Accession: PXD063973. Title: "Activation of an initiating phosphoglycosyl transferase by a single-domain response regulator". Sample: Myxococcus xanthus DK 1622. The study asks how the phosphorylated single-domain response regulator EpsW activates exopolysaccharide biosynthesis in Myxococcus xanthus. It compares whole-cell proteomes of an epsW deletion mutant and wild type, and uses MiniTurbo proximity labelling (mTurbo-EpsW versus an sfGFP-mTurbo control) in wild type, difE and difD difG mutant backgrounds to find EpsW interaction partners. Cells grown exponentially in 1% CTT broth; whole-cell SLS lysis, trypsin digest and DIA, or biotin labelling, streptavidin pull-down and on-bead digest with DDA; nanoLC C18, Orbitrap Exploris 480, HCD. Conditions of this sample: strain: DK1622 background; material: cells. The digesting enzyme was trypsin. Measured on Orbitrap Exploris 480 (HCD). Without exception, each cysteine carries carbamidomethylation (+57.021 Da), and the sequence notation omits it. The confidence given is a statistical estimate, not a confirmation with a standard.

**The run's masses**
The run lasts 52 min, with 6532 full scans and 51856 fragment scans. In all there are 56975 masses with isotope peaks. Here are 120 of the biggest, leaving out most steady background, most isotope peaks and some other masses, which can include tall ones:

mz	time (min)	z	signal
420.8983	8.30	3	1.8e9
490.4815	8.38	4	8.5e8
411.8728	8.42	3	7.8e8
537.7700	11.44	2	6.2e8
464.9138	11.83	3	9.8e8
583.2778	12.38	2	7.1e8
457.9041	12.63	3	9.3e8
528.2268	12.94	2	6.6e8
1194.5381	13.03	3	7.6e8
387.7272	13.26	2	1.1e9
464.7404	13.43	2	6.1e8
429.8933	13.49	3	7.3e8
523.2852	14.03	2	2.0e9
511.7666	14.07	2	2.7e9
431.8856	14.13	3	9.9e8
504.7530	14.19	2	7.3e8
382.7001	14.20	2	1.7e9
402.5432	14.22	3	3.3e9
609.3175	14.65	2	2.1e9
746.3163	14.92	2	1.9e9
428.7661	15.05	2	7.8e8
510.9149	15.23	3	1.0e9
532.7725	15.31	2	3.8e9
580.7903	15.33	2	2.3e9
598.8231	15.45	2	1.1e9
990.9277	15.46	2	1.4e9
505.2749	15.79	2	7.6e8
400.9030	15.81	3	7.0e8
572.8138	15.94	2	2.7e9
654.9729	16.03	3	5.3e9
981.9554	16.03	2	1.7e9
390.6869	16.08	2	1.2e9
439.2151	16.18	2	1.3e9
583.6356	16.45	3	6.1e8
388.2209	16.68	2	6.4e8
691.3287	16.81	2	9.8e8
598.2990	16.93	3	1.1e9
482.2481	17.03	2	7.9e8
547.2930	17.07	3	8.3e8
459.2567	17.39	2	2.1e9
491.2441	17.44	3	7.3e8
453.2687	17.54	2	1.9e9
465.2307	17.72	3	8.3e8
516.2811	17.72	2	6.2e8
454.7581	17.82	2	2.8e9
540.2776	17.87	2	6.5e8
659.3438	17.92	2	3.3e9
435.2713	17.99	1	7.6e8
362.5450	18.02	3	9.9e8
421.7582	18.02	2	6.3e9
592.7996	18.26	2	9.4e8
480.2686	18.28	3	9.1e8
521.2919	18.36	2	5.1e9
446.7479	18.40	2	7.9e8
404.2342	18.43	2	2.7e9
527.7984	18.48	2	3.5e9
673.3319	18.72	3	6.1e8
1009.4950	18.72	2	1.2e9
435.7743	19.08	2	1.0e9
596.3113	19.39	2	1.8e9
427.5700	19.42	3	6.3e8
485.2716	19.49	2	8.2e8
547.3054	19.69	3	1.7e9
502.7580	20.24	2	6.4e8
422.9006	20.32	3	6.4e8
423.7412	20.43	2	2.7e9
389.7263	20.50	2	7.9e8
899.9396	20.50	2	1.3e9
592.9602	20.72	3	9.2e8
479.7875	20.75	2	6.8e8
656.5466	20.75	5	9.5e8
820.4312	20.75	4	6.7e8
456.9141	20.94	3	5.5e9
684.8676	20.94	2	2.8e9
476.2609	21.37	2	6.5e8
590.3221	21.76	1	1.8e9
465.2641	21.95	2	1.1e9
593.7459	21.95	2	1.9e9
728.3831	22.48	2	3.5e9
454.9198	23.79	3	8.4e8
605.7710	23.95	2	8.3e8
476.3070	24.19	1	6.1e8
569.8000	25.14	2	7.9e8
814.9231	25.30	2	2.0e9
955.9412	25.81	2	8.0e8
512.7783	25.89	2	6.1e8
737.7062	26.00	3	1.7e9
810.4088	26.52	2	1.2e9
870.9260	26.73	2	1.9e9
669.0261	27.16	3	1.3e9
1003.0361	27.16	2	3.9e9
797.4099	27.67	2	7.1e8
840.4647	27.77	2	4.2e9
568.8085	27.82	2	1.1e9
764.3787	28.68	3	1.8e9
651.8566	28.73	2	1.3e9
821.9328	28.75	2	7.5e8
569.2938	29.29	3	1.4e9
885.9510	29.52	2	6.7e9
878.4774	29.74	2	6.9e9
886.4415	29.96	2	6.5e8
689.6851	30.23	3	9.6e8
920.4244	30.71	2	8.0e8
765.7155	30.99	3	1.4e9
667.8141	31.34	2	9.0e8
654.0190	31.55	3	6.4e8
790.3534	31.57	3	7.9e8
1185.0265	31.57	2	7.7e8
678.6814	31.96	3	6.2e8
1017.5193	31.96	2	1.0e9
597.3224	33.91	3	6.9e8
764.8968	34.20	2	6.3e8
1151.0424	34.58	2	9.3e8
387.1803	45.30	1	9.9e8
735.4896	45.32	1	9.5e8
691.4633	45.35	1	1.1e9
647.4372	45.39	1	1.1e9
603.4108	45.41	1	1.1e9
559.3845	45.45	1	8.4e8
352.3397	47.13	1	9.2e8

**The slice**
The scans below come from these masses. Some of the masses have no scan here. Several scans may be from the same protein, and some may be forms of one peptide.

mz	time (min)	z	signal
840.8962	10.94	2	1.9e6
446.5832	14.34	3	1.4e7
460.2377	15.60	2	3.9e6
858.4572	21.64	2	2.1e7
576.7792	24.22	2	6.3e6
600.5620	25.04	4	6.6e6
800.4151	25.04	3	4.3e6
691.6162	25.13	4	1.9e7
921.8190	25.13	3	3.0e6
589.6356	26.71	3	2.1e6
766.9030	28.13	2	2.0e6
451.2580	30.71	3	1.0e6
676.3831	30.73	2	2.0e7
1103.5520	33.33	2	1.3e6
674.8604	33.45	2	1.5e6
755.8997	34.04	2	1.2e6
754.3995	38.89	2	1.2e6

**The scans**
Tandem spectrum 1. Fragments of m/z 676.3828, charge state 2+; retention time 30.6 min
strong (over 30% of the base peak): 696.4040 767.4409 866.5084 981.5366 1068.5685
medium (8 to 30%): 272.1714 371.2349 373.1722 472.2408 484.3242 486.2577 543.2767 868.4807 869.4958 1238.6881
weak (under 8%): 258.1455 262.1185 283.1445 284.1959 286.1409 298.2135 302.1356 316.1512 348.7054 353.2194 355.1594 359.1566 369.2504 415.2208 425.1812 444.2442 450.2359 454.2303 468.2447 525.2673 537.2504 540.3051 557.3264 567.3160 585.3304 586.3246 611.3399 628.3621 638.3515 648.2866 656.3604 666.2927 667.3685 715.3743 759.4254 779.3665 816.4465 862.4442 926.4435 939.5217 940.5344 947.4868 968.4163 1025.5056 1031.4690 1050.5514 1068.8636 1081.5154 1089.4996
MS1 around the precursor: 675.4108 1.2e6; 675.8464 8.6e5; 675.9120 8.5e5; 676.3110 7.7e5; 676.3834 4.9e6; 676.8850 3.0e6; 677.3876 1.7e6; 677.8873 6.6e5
Fragment matches:
| m/z | ion |
|---|---|
| 272.1714 | y2 |
| 484.3242 | y4 |
| 696.4040 | y6 |
| 348.7054 | y6²⁺ |
| 767.4409 | y7 |
| 866.5084 | y8 |
| 1068.5685 | y10 |
| 284.1959 | b3 |
| 486.2577 | b5 |
| 585.3304 | b6 |
| 656.3604 | b7 |
| 1050.5514 | y10-H2O |
| 353.2194 | b4-H2O |
| 468.2447 | b5-H2O |
| 567.3160 | b6-H2O |
| 638.3515 | b7-H2O |
| 557.3264 | a6 |
| 628.3621 | a7 |
| 258.1455 | int(GIS) |
| 286.1409 | int(DVA) |
| 302.1356 | int(SDV) |
| 316.1512 | int(ISD) |
| 373.1722 | int(GISD) |
| 415.2208 | int(ISDV) |
ID: LGISDVAPDLVPR
Estimated confidence: 0.99
Protein: Aminotransferase (MXAN_3386, Q1D6Z0)
Another precursor seems to contribute: NFYFLEM(ox)NTR, 2+, precursor 675.81. Ions: b2 262.1185, b3 425.1812, y6 779.3665, y7 926.4435, y8 1089.4996

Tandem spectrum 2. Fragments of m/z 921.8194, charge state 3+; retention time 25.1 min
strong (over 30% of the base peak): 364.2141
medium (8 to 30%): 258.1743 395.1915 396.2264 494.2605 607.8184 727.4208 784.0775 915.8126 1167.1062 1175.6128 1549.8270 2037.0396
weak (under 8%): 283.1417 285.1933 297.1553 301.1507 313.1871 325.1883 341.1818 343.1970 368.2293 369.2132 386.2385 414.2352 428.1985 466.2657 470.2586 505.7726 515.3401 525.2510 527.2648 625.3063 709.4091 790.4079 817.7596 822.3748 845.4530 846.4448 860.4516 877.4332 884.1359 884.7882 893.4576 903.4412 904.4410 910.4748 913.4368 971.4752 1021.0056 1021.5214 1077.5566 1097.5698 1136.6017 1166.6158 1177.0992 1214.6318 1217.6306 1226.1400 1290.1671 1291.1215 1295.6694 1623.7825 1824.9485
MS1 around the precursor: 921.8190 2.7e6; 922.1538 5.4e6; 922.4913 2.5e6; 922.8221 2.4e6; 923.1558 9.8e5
Fragment matches:
| m/z | ion |
|---|---|
| 515.3401 | y4 |
| 258.1743 | y4²⁺ |
| 727.4208 | y6 |
| 364.2141 | y6²⁺ |
| 470.2586 | y8²⁺ |
| 505.7726 | y9²⁺ |
| 1214.6318 | y11 |
| 607.8184 | y11²⁺ |
| 971.4752 | y17²⁺ |
| 1021.0056 | y18²⁺ |
| 1077.5566 | y19²⁺ |
| 1175.6128 | y21²⁺ |
| 1226.1400 | y22²⁺ |
| 1290.1671 | y24²⁺ |
| 860.4516 | y24³⁺ |
| 313.1871 | b4 |
| 414.2352 | b5 |
| 1549.8270 | b15 |
| 1824.9485 | b18 |
| 2037.0396 | b20 |
| 709.4091 | y6-H2O |
| 1166.6158 | y21-H2O²⁺ |
| 1167.1062 | y21-NH3²⁺ |
| 1217.6306 | y22-NH3²⁺ |
| 396.2264 | b5-H2O |
| 285.1933 | a4 |
| 386.2385 | a5 |
| 915.8126 | precursor-H2O³⁺ |
| 301.1507 | int(AGAT) |
| 369.2132 | int(ATPV) |
ID: LAGATPVIVPTREEDGFAPDPDAIRR
Estimated confidence: 0.90
Protein: Aminotransferase (MXAN_3386, Q1D6Z0)

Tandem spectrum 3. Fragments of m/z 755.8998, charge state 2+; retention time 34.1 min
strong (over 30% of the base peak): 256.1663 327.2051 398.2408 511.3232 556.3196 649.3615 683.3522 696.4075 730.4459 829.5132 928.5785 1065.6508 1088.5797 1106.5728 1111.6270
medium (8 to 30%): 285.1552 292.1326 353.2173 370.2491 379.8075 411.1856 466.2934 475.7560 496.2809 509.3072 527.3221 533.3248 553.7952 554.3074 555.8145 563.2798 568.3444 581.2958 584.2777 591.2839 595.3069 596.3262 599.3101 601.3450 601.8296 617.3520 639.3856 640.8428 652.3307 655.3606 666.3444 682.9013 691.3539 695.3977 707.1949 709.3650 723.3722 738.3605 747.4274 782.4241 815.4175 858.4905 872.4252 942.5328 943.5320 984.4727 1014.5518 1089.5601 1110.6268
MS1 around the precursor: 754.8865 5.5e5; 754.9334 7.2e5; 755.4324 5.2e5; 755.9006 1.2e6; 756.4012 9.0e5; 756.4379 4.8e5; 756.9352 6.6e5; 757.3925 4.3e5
Fragment matches:
| m/z | ion |
|---|---|
| 292.1326 | y3 |
| 872.4252 | y9 |
| 256.1663 | b3 |
| 327.2051 | b4 |
| 398.2408 | b5 |
| 511.3232 | b6 |
| 639.3856 | b7 |
| 696.4075 | b8 |
| 1106.5728 | b12 |
| 1088.5797 | b12-H2O |
| 1089.5601 | b12-NH3 |
| 370.2491 | a5 |
| 411.1856 | int(PPDT) |
| 595.3069 | int(PPDTIA) |
ID: AALAALQGPPDTIAAM
Estimated confidence: 0.99
Protein: Aminotransferase (MXAN_3386, Q1D6Z0)

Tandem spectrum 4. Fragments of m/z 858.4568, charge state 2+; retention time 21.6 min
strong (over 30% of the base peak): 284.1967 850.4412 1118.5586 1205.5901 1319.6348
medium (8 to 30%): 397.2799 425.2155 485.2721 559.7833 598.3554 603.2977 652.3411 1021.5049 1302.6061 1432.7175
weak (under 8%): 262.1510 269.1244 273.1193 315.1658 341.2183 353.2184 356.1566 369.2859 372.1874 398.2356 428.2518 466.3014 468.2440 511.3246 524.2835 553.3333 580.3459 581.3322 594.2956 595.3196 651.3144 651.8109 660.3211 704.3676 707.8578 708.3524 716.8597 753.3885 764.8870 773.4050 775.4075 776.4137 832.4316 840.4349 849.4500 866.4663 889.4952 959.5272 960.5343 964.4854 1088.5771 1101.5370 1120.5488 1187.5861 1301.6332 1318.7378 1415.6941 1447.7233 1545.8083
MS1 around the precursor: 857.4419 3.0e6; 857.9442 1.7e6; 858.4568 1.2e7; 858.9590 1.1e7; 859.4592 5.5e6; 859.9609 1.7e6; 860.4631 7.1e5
Fragment matches:
| m/z | ion |
|---|---|
| 262.1510 | y2 |
| 425.2155 | y3 |
| 524.2835 | y4 |
| 595.3196 | y5 |
| 652.3411 | y6 |
| 753.3885 | y7 |
| 850.4412 | y8 |
| 964.4854 | y9 |
| 1021.5049 | y10 |
| 1118.5586 | y11 |
| 559.7833 | y11²⁺ |
| 1205.5901 | y12 |
| 603.2977 | y12²⁺ |
| 1319.6348 | y13 |
| 660.3211 | y13²⁺ |
| 1432.7175 | y14 |
| 716.8597 | y14²⁺ |
| 1545.8083 | y15 |
| 773.4050 | y15²⁺ |
| 284.1967 | b3 |
| 397.2799 | b4 |
| 511.3246 | b5 |
| 598.3554 | b6 |
| 866.4663 | b9 |
| 832.4316 | y8-H2O |
| 1101.5370 | y11-NH3 |
| 1187.5861 | y12-H2O |
| 594.2956 | y12-H2O²⁺ |
| 1301.6332 | y13-H2O |
| 1302.6061 | y13-NH3 |
| 651.3144 | y13-H2O²⁺ |
| 651.8109 | y13-NH3²⁺ |
| 1415.6941 | y14-NH3 |
| 707.8578 | y14-H2O²⁺ |
| 708.3524 | y14-NH3²⁺ |
| 764.8870 | y15-NH3²⁺ |
| 580.3459 | b6-H2O |
| 581.3322 | b6-NH3 |
| 369.2859 | a4 |
| 849.4500 | precursor-H2O²⁺ |
| 269.1244 | int(PGN) |
| 315.1658 | int(INS) |
| 341.2183 | int(IIN) |
| 356.1566 | int(NSPG) |
| 428.2518 | int(IINS) |
ID: AVIINSPGNPTGAVYSR
Estimated confidence: 0.99
Protein: Aminotransferase (MXAN_3386, Q1D6Z0)

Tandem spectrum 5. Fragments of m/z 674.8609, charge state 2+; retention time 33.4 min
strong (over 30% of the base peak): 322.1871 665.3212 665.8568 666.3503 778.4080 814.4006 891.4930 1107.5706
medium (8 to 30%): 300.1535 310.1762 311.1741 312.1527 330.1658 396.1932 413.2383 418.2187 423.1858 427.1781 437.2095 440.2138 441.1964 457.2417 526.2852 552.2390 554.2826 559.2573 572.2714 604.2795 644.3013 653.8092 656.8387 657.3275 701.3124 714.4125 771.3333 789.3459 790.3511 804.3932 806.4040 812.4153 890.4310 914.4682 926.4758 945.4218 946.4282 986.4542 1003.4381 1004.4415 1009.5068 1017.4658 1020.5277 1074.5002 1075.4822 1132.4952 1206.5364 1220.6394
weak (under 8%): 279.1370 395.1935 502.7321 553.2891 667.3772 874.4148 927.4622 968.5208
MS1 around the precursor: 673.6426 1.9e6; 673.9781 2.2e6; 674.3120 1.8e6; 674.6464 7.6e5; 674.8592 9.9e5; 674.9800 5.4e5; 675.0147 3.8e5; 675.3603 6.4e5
Fragment matches:
| m/z | ion |
|---|---|
| 322.1871 | y2 |
| 437.2095 | y3 |
| 552.2390 | y4 |
| 665.3212 | y5 |
| 778.4080 | y6 |
| 891.4930 | y7 |
| 1020.5277 | y8 |
| 1107.5706 | y9 |
| 554.2826 | y9²⁺ |
| 1220.6394 | y10 |
| 311.1741 | b3-H2O |
| 312.1527 | b3-NH3 |
| 440.2138 | b4-H2O |
| 441.1964 | b4-NH3 |
| 553.2891 | b5-H2O |
| 667.3772 | b6-NH3 |
| 1009.5068 | b9-H2O |
| 665.8568 | precursor-H2O²⁺ |
| 666.3503 | precursor-NH3²⁺ |
| 330.1658 | int(LSE) |
ID: QLSEILLDDFR
Estimated confidence: 0.99
Protein: Aminotransferase (MXAN_3386, Q1D6Z0)

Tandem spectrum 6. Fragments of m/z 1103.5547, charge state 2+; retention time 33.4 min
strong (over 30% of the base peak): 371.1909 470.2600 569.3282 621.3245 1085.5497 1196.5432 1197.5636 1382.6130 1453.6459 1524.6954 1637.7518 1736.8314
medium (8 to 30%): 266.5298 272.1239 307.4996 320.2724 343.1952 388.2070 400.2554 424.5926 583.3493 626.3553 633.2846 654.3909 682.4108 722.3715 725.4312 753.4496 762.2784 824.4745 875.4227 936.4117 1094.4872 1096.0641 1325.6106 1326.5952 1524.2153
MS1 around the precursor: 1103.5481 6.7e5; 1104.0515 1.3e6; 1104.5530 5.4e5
Fragment matches:
| m/z | ion |
|---|---|
| 621.3245 | y5 |
| 722.3715 | y6 |
| 1196.5432 | y10 |
| 1382.6130 | y12 |
| 1453.6459 | y13 |
| 1524.6954 | y14 |
| 1637.7518 | y15 |
| 1736.8314 | y16 |
| 272.1239 | b3 |
| 371.1909 | b4 |
| 470.2600 | b5 |
| 569.3282 | b6 |
| 682.4108 | b7 |
| 753.4496 | b8 |
| 343.1952 | a4 |
ID: GVDVVVLAAGEPDFDTPDYVK
Estimated confidence: 0.99
Protein: Aminotransferase (MXAN_3386, Q1D6Z0)

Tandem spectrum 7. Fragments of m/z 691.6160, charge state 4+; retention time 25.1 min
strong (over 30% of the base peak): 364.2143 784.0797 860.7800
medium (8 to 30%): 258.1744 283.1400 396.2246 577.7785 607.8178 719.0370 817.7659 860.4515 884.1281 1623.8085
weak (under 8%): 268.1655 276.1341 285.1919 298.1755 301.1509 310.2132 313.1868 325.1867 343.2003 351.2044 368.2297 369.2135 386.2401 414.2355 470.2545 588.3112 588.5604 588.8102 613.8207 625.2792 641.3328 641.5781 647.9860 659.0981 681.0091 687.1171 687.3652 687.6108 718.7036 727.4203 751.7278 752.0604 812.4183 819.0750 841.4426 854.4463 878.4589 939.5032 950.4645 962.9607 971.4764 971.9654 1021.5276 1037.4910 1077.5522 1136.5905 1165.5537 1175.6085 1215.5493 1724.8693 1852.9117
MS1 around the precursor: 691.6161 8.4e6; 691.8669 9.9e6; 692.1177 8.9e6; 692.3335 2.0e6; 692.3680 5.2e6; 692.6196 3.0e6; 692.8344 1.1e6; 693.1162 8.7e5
Same neutral mass as scan 2, at another charge and at about the same time. Shared peaks include that scan's y6, y6²⁺, y8²⁺, y11²⁺, y17²⁺, y19²⁺, y21²⁺ and y24³⁺.
Fragment matches:
| m/z | ion |
|---|---|
| 258.1744 | y4²⁺ |
| 727.4203 | y6 |
| 364.2143 | y6²⁺ |
| 939.5032 | y8 |
| 470.2545 | y8²⁺ |
| 607.8178 | y11²⁺ |
| 971.4764 | y17²⁺ |
| 647.9860 | y17³⁺ |
| 681.0091 | y18³⁺ |
| 1077.5522 | y19²⁺ |
| 718.7036 | y19³⁺ |
| 751.7278 | y20³⁺ |
| 1175.6085 | y21²⁺ |
| 784.0797 | y21³⁺ |
| 817.7659 | y22³⁺ |
| 841.4426 | y23³⁺ |
| 860.4515 | y24³⁺ |
| 884.1281 | y25³⁺ |
| 313.1868 | b4 |
| 414.2355 | b5 |
| 962.9607 | y17-NH3²⁺ |
| 396.2246 | b5-H2O |
| 285.1919 | a4 |
| 386.2401 | a5 |
| 687.1171 | precursor-H2O⁴⁺ |
| 687.3652 | precursor-NH3⁴⁺ |
| 276.1341 | int(GFA) |
| 298.1755 | int(TPV) |
| 301.1509 | int(AGAT) |
| 310.2132 | int(PVI) |
| 369.2135 | int(ATPV) |
| 687.6108 | precursor-NH3⁴⁺ iso1 |
| 719.0370 | y19³⁺ iso1 |
| 752.0604 | y20³⁺ iso1 |
| 860.7800 | y24³⁺ iso1 |
ID: LAGATPVIVPTREEDGFAPDPDAIRR
Estimated confidence: 0.99
Protein: Aminotransferase (MXAN_3386, Q1D6Z0)

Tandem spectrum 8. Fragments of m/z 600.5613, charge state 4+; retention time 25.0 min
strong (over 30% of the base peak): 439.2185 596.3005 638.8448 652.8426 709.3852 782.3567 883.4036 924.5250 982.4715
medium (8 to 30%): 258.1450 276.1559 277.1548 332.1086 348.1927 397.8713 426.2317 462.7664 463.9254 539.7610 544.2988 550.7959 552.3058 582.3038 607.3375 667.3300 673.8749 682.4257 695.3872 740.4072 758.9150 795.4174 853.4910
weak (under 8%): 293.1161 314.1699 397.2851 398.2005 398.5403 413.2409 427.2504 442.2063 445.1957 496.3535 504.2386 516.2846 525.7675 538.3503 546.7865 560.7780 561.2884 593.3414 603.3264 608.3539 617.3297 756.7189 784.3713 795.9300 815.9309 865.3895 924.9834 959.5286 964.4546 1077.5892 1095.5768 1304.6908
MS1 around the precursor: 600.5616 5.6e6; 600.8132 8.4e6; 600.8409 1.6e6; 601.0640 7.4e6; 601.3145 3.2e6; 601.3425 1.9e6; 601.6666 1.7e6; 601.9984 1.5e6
Fragment matches:
| m/z | ion |
|---|---|
| 276.1559 | y2 |
| 439.2185 | y3 |
| 552.3058 | y4 |
| 667.3300 | y5 |
| 782.3567 | y6 |
| 883.4036 | y7 |
| 442.2063 | y7²⁺ |
| 982.4715 | y8 |
| 314.1699 | b3 |
| 413.2409 | b4 |
| 682.4257 | b6 |
| 516.2846 | b9²⁺ |
| 596.3005 | b10²⁺ |
| 397.8713 | b10³⁺ |
| 652.8426 | b11²⁺ |
| 709.3852 | b12²⁺ |
| 758.9150 | b13²⁺ |
| 258.1450 | y2-H2O |
| 865.3895 | y7-H2O |
| 964.4546 | y8-H2O |
| 277.1548 | int(IY) |
| 332.1086 | int(TDD) |
| 445.1957 | int(TDDI) |
ID: IAEVLRPHDCLIVTDDIYEK
Estimated confidence: 0.99
Protein: Aminotransferase (MXAN_3386, Q1D6Z0)

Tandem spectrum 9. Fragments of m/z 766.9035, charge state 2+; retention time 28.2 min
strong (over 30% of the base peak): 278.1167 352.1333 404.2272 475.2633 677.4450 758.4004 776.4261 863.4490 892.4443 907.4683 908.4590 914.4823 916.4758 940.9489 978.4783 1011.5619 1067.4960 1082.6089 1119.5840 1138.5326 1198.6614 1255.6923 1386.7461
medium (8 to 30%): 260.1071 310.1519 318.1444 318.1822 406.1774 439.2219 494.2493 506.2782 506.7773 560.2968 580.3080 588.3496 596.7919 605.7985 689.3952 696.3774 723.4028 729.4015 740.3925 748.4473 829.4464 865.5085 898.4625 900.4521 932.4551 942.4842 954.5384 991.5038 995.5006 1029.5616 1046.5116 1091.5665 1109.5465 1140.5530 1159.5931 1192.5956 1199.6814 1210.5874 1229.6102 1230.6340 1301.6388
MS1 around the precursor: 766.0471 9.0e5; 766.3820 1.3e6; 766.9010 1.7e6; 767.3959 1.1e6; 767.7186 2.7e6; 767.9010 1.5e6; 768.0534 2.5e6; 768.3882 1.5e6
Fragment matches:
| m/z | ion |
|---|---|
| 278.1167 | y2 |
| 406.1774 | y4 |
| 729.4015 | y7 |
| 954.5384 | y9 |
| 1011.5619 | y10 |
| 506.2782 | y10²⁺ |
| 1082.6089 | y11 |
| 352.1333 | b3 |
| 1198.6614 | b12 |
| 1255.6923 | b13 |
| 1386.7461 | b14 |
| 260.1071 | y2-H2O |
| 758.4004 | precursor-NH3²⁺ |
| 506.7773 | y10²⁺ iso1 |
ID: MGYVAGPKPLLAGMQ
Estimated confidence: 0.99
Protein: Aminotransferase (MXAN_3386, Q1D6Z0)

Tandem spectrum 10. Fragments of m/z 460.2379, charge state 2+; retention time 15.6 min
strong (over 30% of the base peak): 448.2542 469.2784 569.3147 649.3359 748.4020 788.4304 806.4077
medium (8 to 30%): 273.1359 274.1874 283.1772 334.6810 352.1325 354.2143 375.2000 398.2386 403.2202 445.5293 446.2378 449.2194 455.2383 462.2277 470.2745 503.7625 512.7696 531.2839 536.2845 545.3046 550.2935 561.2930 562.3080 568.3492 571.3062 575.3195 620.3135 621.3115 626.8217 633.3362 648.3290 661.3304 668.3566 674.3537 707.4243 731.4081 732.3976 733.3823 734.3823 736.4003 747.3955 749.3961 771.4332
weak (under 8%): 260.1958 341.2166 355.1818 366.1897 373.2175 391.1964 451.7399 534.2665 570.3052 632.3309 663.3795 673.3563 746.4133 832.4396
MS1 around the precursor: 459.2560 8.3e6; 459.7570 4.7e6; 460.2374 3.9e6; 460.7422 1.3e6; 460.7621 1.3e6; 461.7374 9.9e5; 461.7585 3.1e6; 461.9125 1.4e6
Relative to scan 9, the neutral mass is about 613.33 Da lighter. The peaks in common include that scan's b3. Shifted by that mass: that scan's y9 to 341.2166 (y3 here), y10 to 398.2386 (y4 here), y11 to 469.2784 (y5 here).
Fragment matches:
| m/z | ion |
|---|---|
| 341.2166 | y3 |
| 398.2386 | y4 |
| 469.2784 | y5 |
| 568.3492 | y6 |
| 731.4081 | y7 |
| 788.4304 | y8 |
| 352.1325 | b3 |
| 283.1772 | int(GPK) |
| 354.2143 | int(AGPK) |
| 391.1964 | int(GYVA) |
ID: MGYVAGPKP
Estimated confidence: 0.99
Protein: Aminotransferase (MXAN_3386, Q1D6Z0)

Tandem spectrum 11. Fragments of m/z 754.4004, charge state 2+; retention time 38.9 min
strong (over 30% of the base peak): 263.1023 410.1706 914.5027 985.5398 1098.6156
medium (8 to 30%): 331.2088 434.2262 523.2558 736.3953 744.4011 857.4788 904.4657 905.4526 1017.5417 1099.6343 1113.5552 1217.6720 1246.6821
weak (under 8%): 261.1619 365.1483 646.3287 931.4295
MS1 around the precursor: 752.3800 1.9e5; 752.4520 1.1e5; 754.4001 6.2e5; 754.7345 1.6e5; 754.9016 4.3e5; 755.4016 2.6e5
Fragment matches:
| m/z | ion |
|---|---|
| 331.2088 | y3 |
| 744.4011 | y7 |
| 857.4788 | y8 |
| 914.5027 | y9 |
| 985.5398 | y10 |
| 1098.6156 | y11 |
| 263.1023 | b2 |
| 410.1706 | b3 |
| 523.2558 | b4 |
| 261.1619 | int(FI) |
ID: DFFIAGLNALDGVR
Estimated confidence: 0.99
Protein: Aminotransferase (MXAN_3386, Q1D6Z0)

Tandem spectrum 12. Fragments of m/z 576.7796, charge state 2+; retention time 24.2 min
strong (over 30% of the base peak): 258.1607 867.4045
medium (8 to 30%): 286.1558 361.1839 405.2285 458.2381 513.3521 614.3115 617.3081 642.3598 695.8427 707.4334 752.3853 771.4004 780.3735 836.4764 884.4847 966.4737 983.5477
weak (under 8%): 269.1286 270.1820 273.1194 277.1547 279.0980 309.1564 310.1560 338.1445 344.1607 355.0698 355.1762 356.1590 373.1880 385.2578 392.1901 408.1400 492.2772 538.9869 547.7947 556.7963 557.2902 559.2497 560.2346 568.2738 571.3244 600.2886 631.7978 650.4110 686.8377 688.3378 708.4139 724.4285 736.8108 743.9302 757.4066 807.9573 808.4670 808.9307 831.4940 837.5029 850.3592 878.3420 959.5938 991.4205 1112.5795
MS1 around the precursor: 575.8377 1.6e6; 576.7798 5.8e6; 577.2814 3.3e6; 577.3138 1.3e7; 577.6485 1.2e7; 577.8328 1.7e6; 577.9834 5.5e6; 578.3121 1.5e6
Fragment matches:
| m/z | ion |
|---|---|
| 405.2285 | y3 |
| 617.3081 | y5 |
| 309.1564 | y5²⁺ |
| 780.3735 | y6 |
| 867.4045 | y7 |
| 966.4737 | y8 |
| 286.1558 | b2 |
| 373.1880 | b3 |
| 355.1762 | b3-H2O |
| 258.1607 | a2 |
ID: WVSYPDMVR
Estimated confidence: 0.99
Protein: Aminotransferase (MXAN_3386, Q1D6Z0)

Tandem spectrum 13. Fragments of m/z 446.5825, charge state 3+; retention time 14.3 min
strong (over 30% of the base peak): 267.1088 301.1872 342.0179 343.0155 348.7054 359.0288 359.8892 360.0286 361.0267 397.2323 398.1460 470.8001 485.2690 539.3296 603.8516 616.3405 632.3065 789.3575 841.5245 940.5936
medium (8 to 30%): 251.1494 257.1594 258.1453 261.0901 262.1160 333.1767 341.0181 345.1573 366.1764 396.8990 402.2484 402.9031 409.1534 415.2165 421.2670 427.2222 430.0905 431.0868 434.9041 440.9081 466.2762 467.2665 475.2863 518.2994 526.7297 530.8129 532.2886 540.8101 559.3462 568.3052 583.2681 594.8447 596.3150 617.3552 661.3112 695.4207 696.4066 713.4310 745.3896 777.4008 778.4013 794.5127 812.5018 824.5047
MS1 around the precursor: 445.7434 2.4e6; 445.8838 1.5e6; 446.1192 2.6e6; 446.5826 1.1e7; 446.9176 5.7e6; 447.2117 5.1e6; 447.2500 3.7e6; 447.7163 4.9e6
Fragment matches:
| m/z | ion |
|---|---|
| 841.5245 | y7 |
| 421.2670 | y7²⁺ |
| 940.5936 | y8 |
| 470.8001 | y8²⁺ |
| 539.3296 | y9²⁺ |
| 359.8892 | y9³⁺ |
| 603.8516 | y10²⁺ |
| 402.9031 | y10³⁺ |
| 261.0901 | b2 |
| 398.1460 | b3 |
| 427.2222 | b7²⁺ |
| 532.2886 | b9²⁺ |
| 596.3150 | b10²⁺ |
| 257.1594 | y2-H2O |
| 258.1453 | y2-NH3 |
| 824.5047 | y7-NH3 |
| 530.8129 | y9-NH3²⁺ |
| 594.8447 | y10-H2O²⁺ |
| 440.9081 | precursor-NH3³⁺ |
| 366.1764 | int(EHV) |
ID: MEHVSLRPIQK
Estimated confidence: 0.99
Protein: Pyruvate carboxylase (BHS09_19170, A0AAE6KWV4)
Another precursor seems to contribute: NFM(ox)PSPGK, 2+, precursor 447.21. Ions: b2 262.1160, y3 301.1872, b3 409.1534, y5 485.2690, y6 632.3065

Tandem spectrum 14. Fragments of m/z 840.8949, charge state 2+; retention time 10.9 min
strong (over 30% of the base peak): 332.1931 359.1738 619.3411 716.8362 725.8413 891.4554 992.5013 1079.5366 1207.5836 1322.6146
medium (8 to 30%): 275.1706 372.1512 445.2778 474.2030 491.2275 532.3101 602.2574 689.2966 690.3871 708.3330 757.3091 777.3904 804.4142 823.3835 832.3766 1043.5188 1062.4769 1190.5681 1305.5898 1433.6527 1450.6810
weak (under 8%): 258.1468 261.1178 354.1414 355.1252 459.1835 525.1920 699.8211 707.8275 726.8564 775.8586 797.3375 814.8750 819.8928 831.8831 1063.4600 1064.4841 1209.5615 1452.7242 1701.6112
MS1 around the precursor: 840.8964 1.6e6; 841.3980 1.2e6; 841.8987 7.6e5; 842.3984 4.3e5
Fragment matches:
| m/z | ion |
|---|---|
| 275.1706 | y2 |
| 332.1931 | y3 |
| 445.2778 | y4 |
| 532.3101 | y5 |
| 619.3411 | y6 |
| 690.3871 | y7 |
| 804.4142 | y8 |
| 891.4554 | y9 |
| 992.5013 | y10 |
| 1079.5366 | y11 |
| 1207.5836 | y12 |
| 1322.6146 | y13 |
| 1450.6810 | y14 |
| 725.8413 | y14²⁺ |
| 359.1738 | b3 |
| 474.2030 | b4 |
| 602.2574 | b5 |
| 689.2966 | b6 |
| 258.1468 | y2-NH3 |
| 1190.5681 | y12-NH3 |
| 1305.5898 | y13-NH3 |
| 1433.6527 | y14-NH3 |
| 716.8362 | y14-H2O²⁺ |
| 831.8831 | precursor-H2O²⁺ |
| 832.3766 | precursor-NH3²⁺ |
| 372.1512 | int(QDQ) |
| 459.1835 | int(QDQS) |
ID: MVQDQSTSNASSIGQK
Estimated confidence: 0.99
Protein: Aminotransferase (MXAN_3386, Q1D6Z0)

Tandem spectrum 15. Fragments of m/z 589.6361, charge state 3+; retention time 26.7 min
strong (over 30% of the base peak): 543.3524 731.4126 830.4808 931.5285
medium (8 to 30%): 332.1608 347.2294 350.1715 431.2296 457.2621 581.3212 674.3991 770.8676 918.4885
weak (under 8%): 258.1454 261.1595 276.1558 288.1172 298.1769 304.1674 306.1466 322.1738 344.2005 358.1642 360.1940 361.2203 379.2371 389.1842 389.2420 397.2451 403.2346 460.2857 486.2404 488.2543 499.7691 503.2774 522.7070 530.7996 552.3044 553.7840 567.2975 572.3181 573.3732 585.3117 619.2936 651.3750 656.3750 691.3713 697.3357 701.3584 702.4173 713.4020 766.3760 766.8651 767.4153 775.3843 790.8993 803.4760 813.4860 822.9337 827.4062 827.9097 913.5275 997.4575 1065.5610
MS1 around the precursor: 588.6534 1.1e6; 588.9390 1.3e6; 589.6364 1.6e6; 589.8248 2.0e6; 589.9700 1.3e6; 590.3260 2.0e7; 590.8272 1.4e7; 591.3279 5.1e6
Fragment matches: no ion series assigned
ID: unassigned
Seems to contain ions of: TFTVGMPVTVK, 2+, precursor 590.33. Ions: y3 347.2294, b3 350.1715, y5 543.3524, y7 731.4126, y8 830.4808, y9 931.5285

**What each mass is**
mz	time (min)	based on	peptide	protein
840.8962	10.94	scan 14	MVQDQSTSNASSIGQK	Aminotransferase (Q1D6Z0)
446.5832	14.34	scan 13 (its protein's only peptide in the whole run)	MEHVSLRPIQK	Pyruvate carboxylase (A0AAE6KWV4) (rests on one peptide)
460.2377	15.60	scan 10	MGYVAGPKP	Aminotransferase (Q1D6Z0)
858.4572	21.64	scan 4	AVIINSPGNPTGAVYSR	Aminotransferase (Q1D6Z0)
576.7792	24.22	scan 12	WVSYPDMVR	Aminotransferase (Q1D6Z0)
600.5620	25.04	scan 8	IAEVLRPHDCLIVTDDIYEK	Aminotransferase (Q1D6Z0)
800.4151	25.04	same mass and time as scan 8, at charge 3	IAEVLRPHDCLIVTDDIYEK	Aminotransferase (Q1D6Z0)
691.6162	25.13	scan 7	LAGATPVIVPTREEDGFAPDPDAIRR	Aminotransferase (Q1D6Z0)
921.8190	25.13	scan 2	LAGATPVIVPTREEDGFAPDPDAIRR	Aminotransferase (Q1D6Z0)
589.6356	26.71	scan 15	unlabelled	-
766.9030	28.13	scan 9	MGYVAGPKPLLAGMQ	Aminotransferase (Q1D6Z0)
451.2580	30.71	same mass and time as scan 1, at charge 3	LGISDVAPDLVPR	Aminotransferase (Q1D6Z0)
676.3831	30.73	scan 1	LGISDVAPDLVPR	Aminotransferase (Q1D6Z0)
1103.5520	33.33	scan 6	GVDVVVLAAGEPDFDTPDYVK	Aminotransferase (Q1D6Z0)
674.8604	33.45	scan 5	QLSEILLDDFR	Aminotransferase (Q1D6Z0)
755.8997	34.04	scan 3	AALAALQGPPDTIAAM	Aminotransferase (Q1D6Z0)
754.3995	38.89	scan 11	DFFIAGLNALDGVR	Aminotransferase (Q1D6Z0)

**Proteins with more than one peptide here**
- Scans 1, 2, 3, 4, 5, 6, 7, 8, 9, 10, 11, 12 and 14: 12 peptides of Aminotransferase (MXAN_3386, Q1D6Z0). These scans cover residues 29-49, 124-158, 166-182, 188-207, 215-227, 245-291, 300-313 and 345-355 of its 396 residues.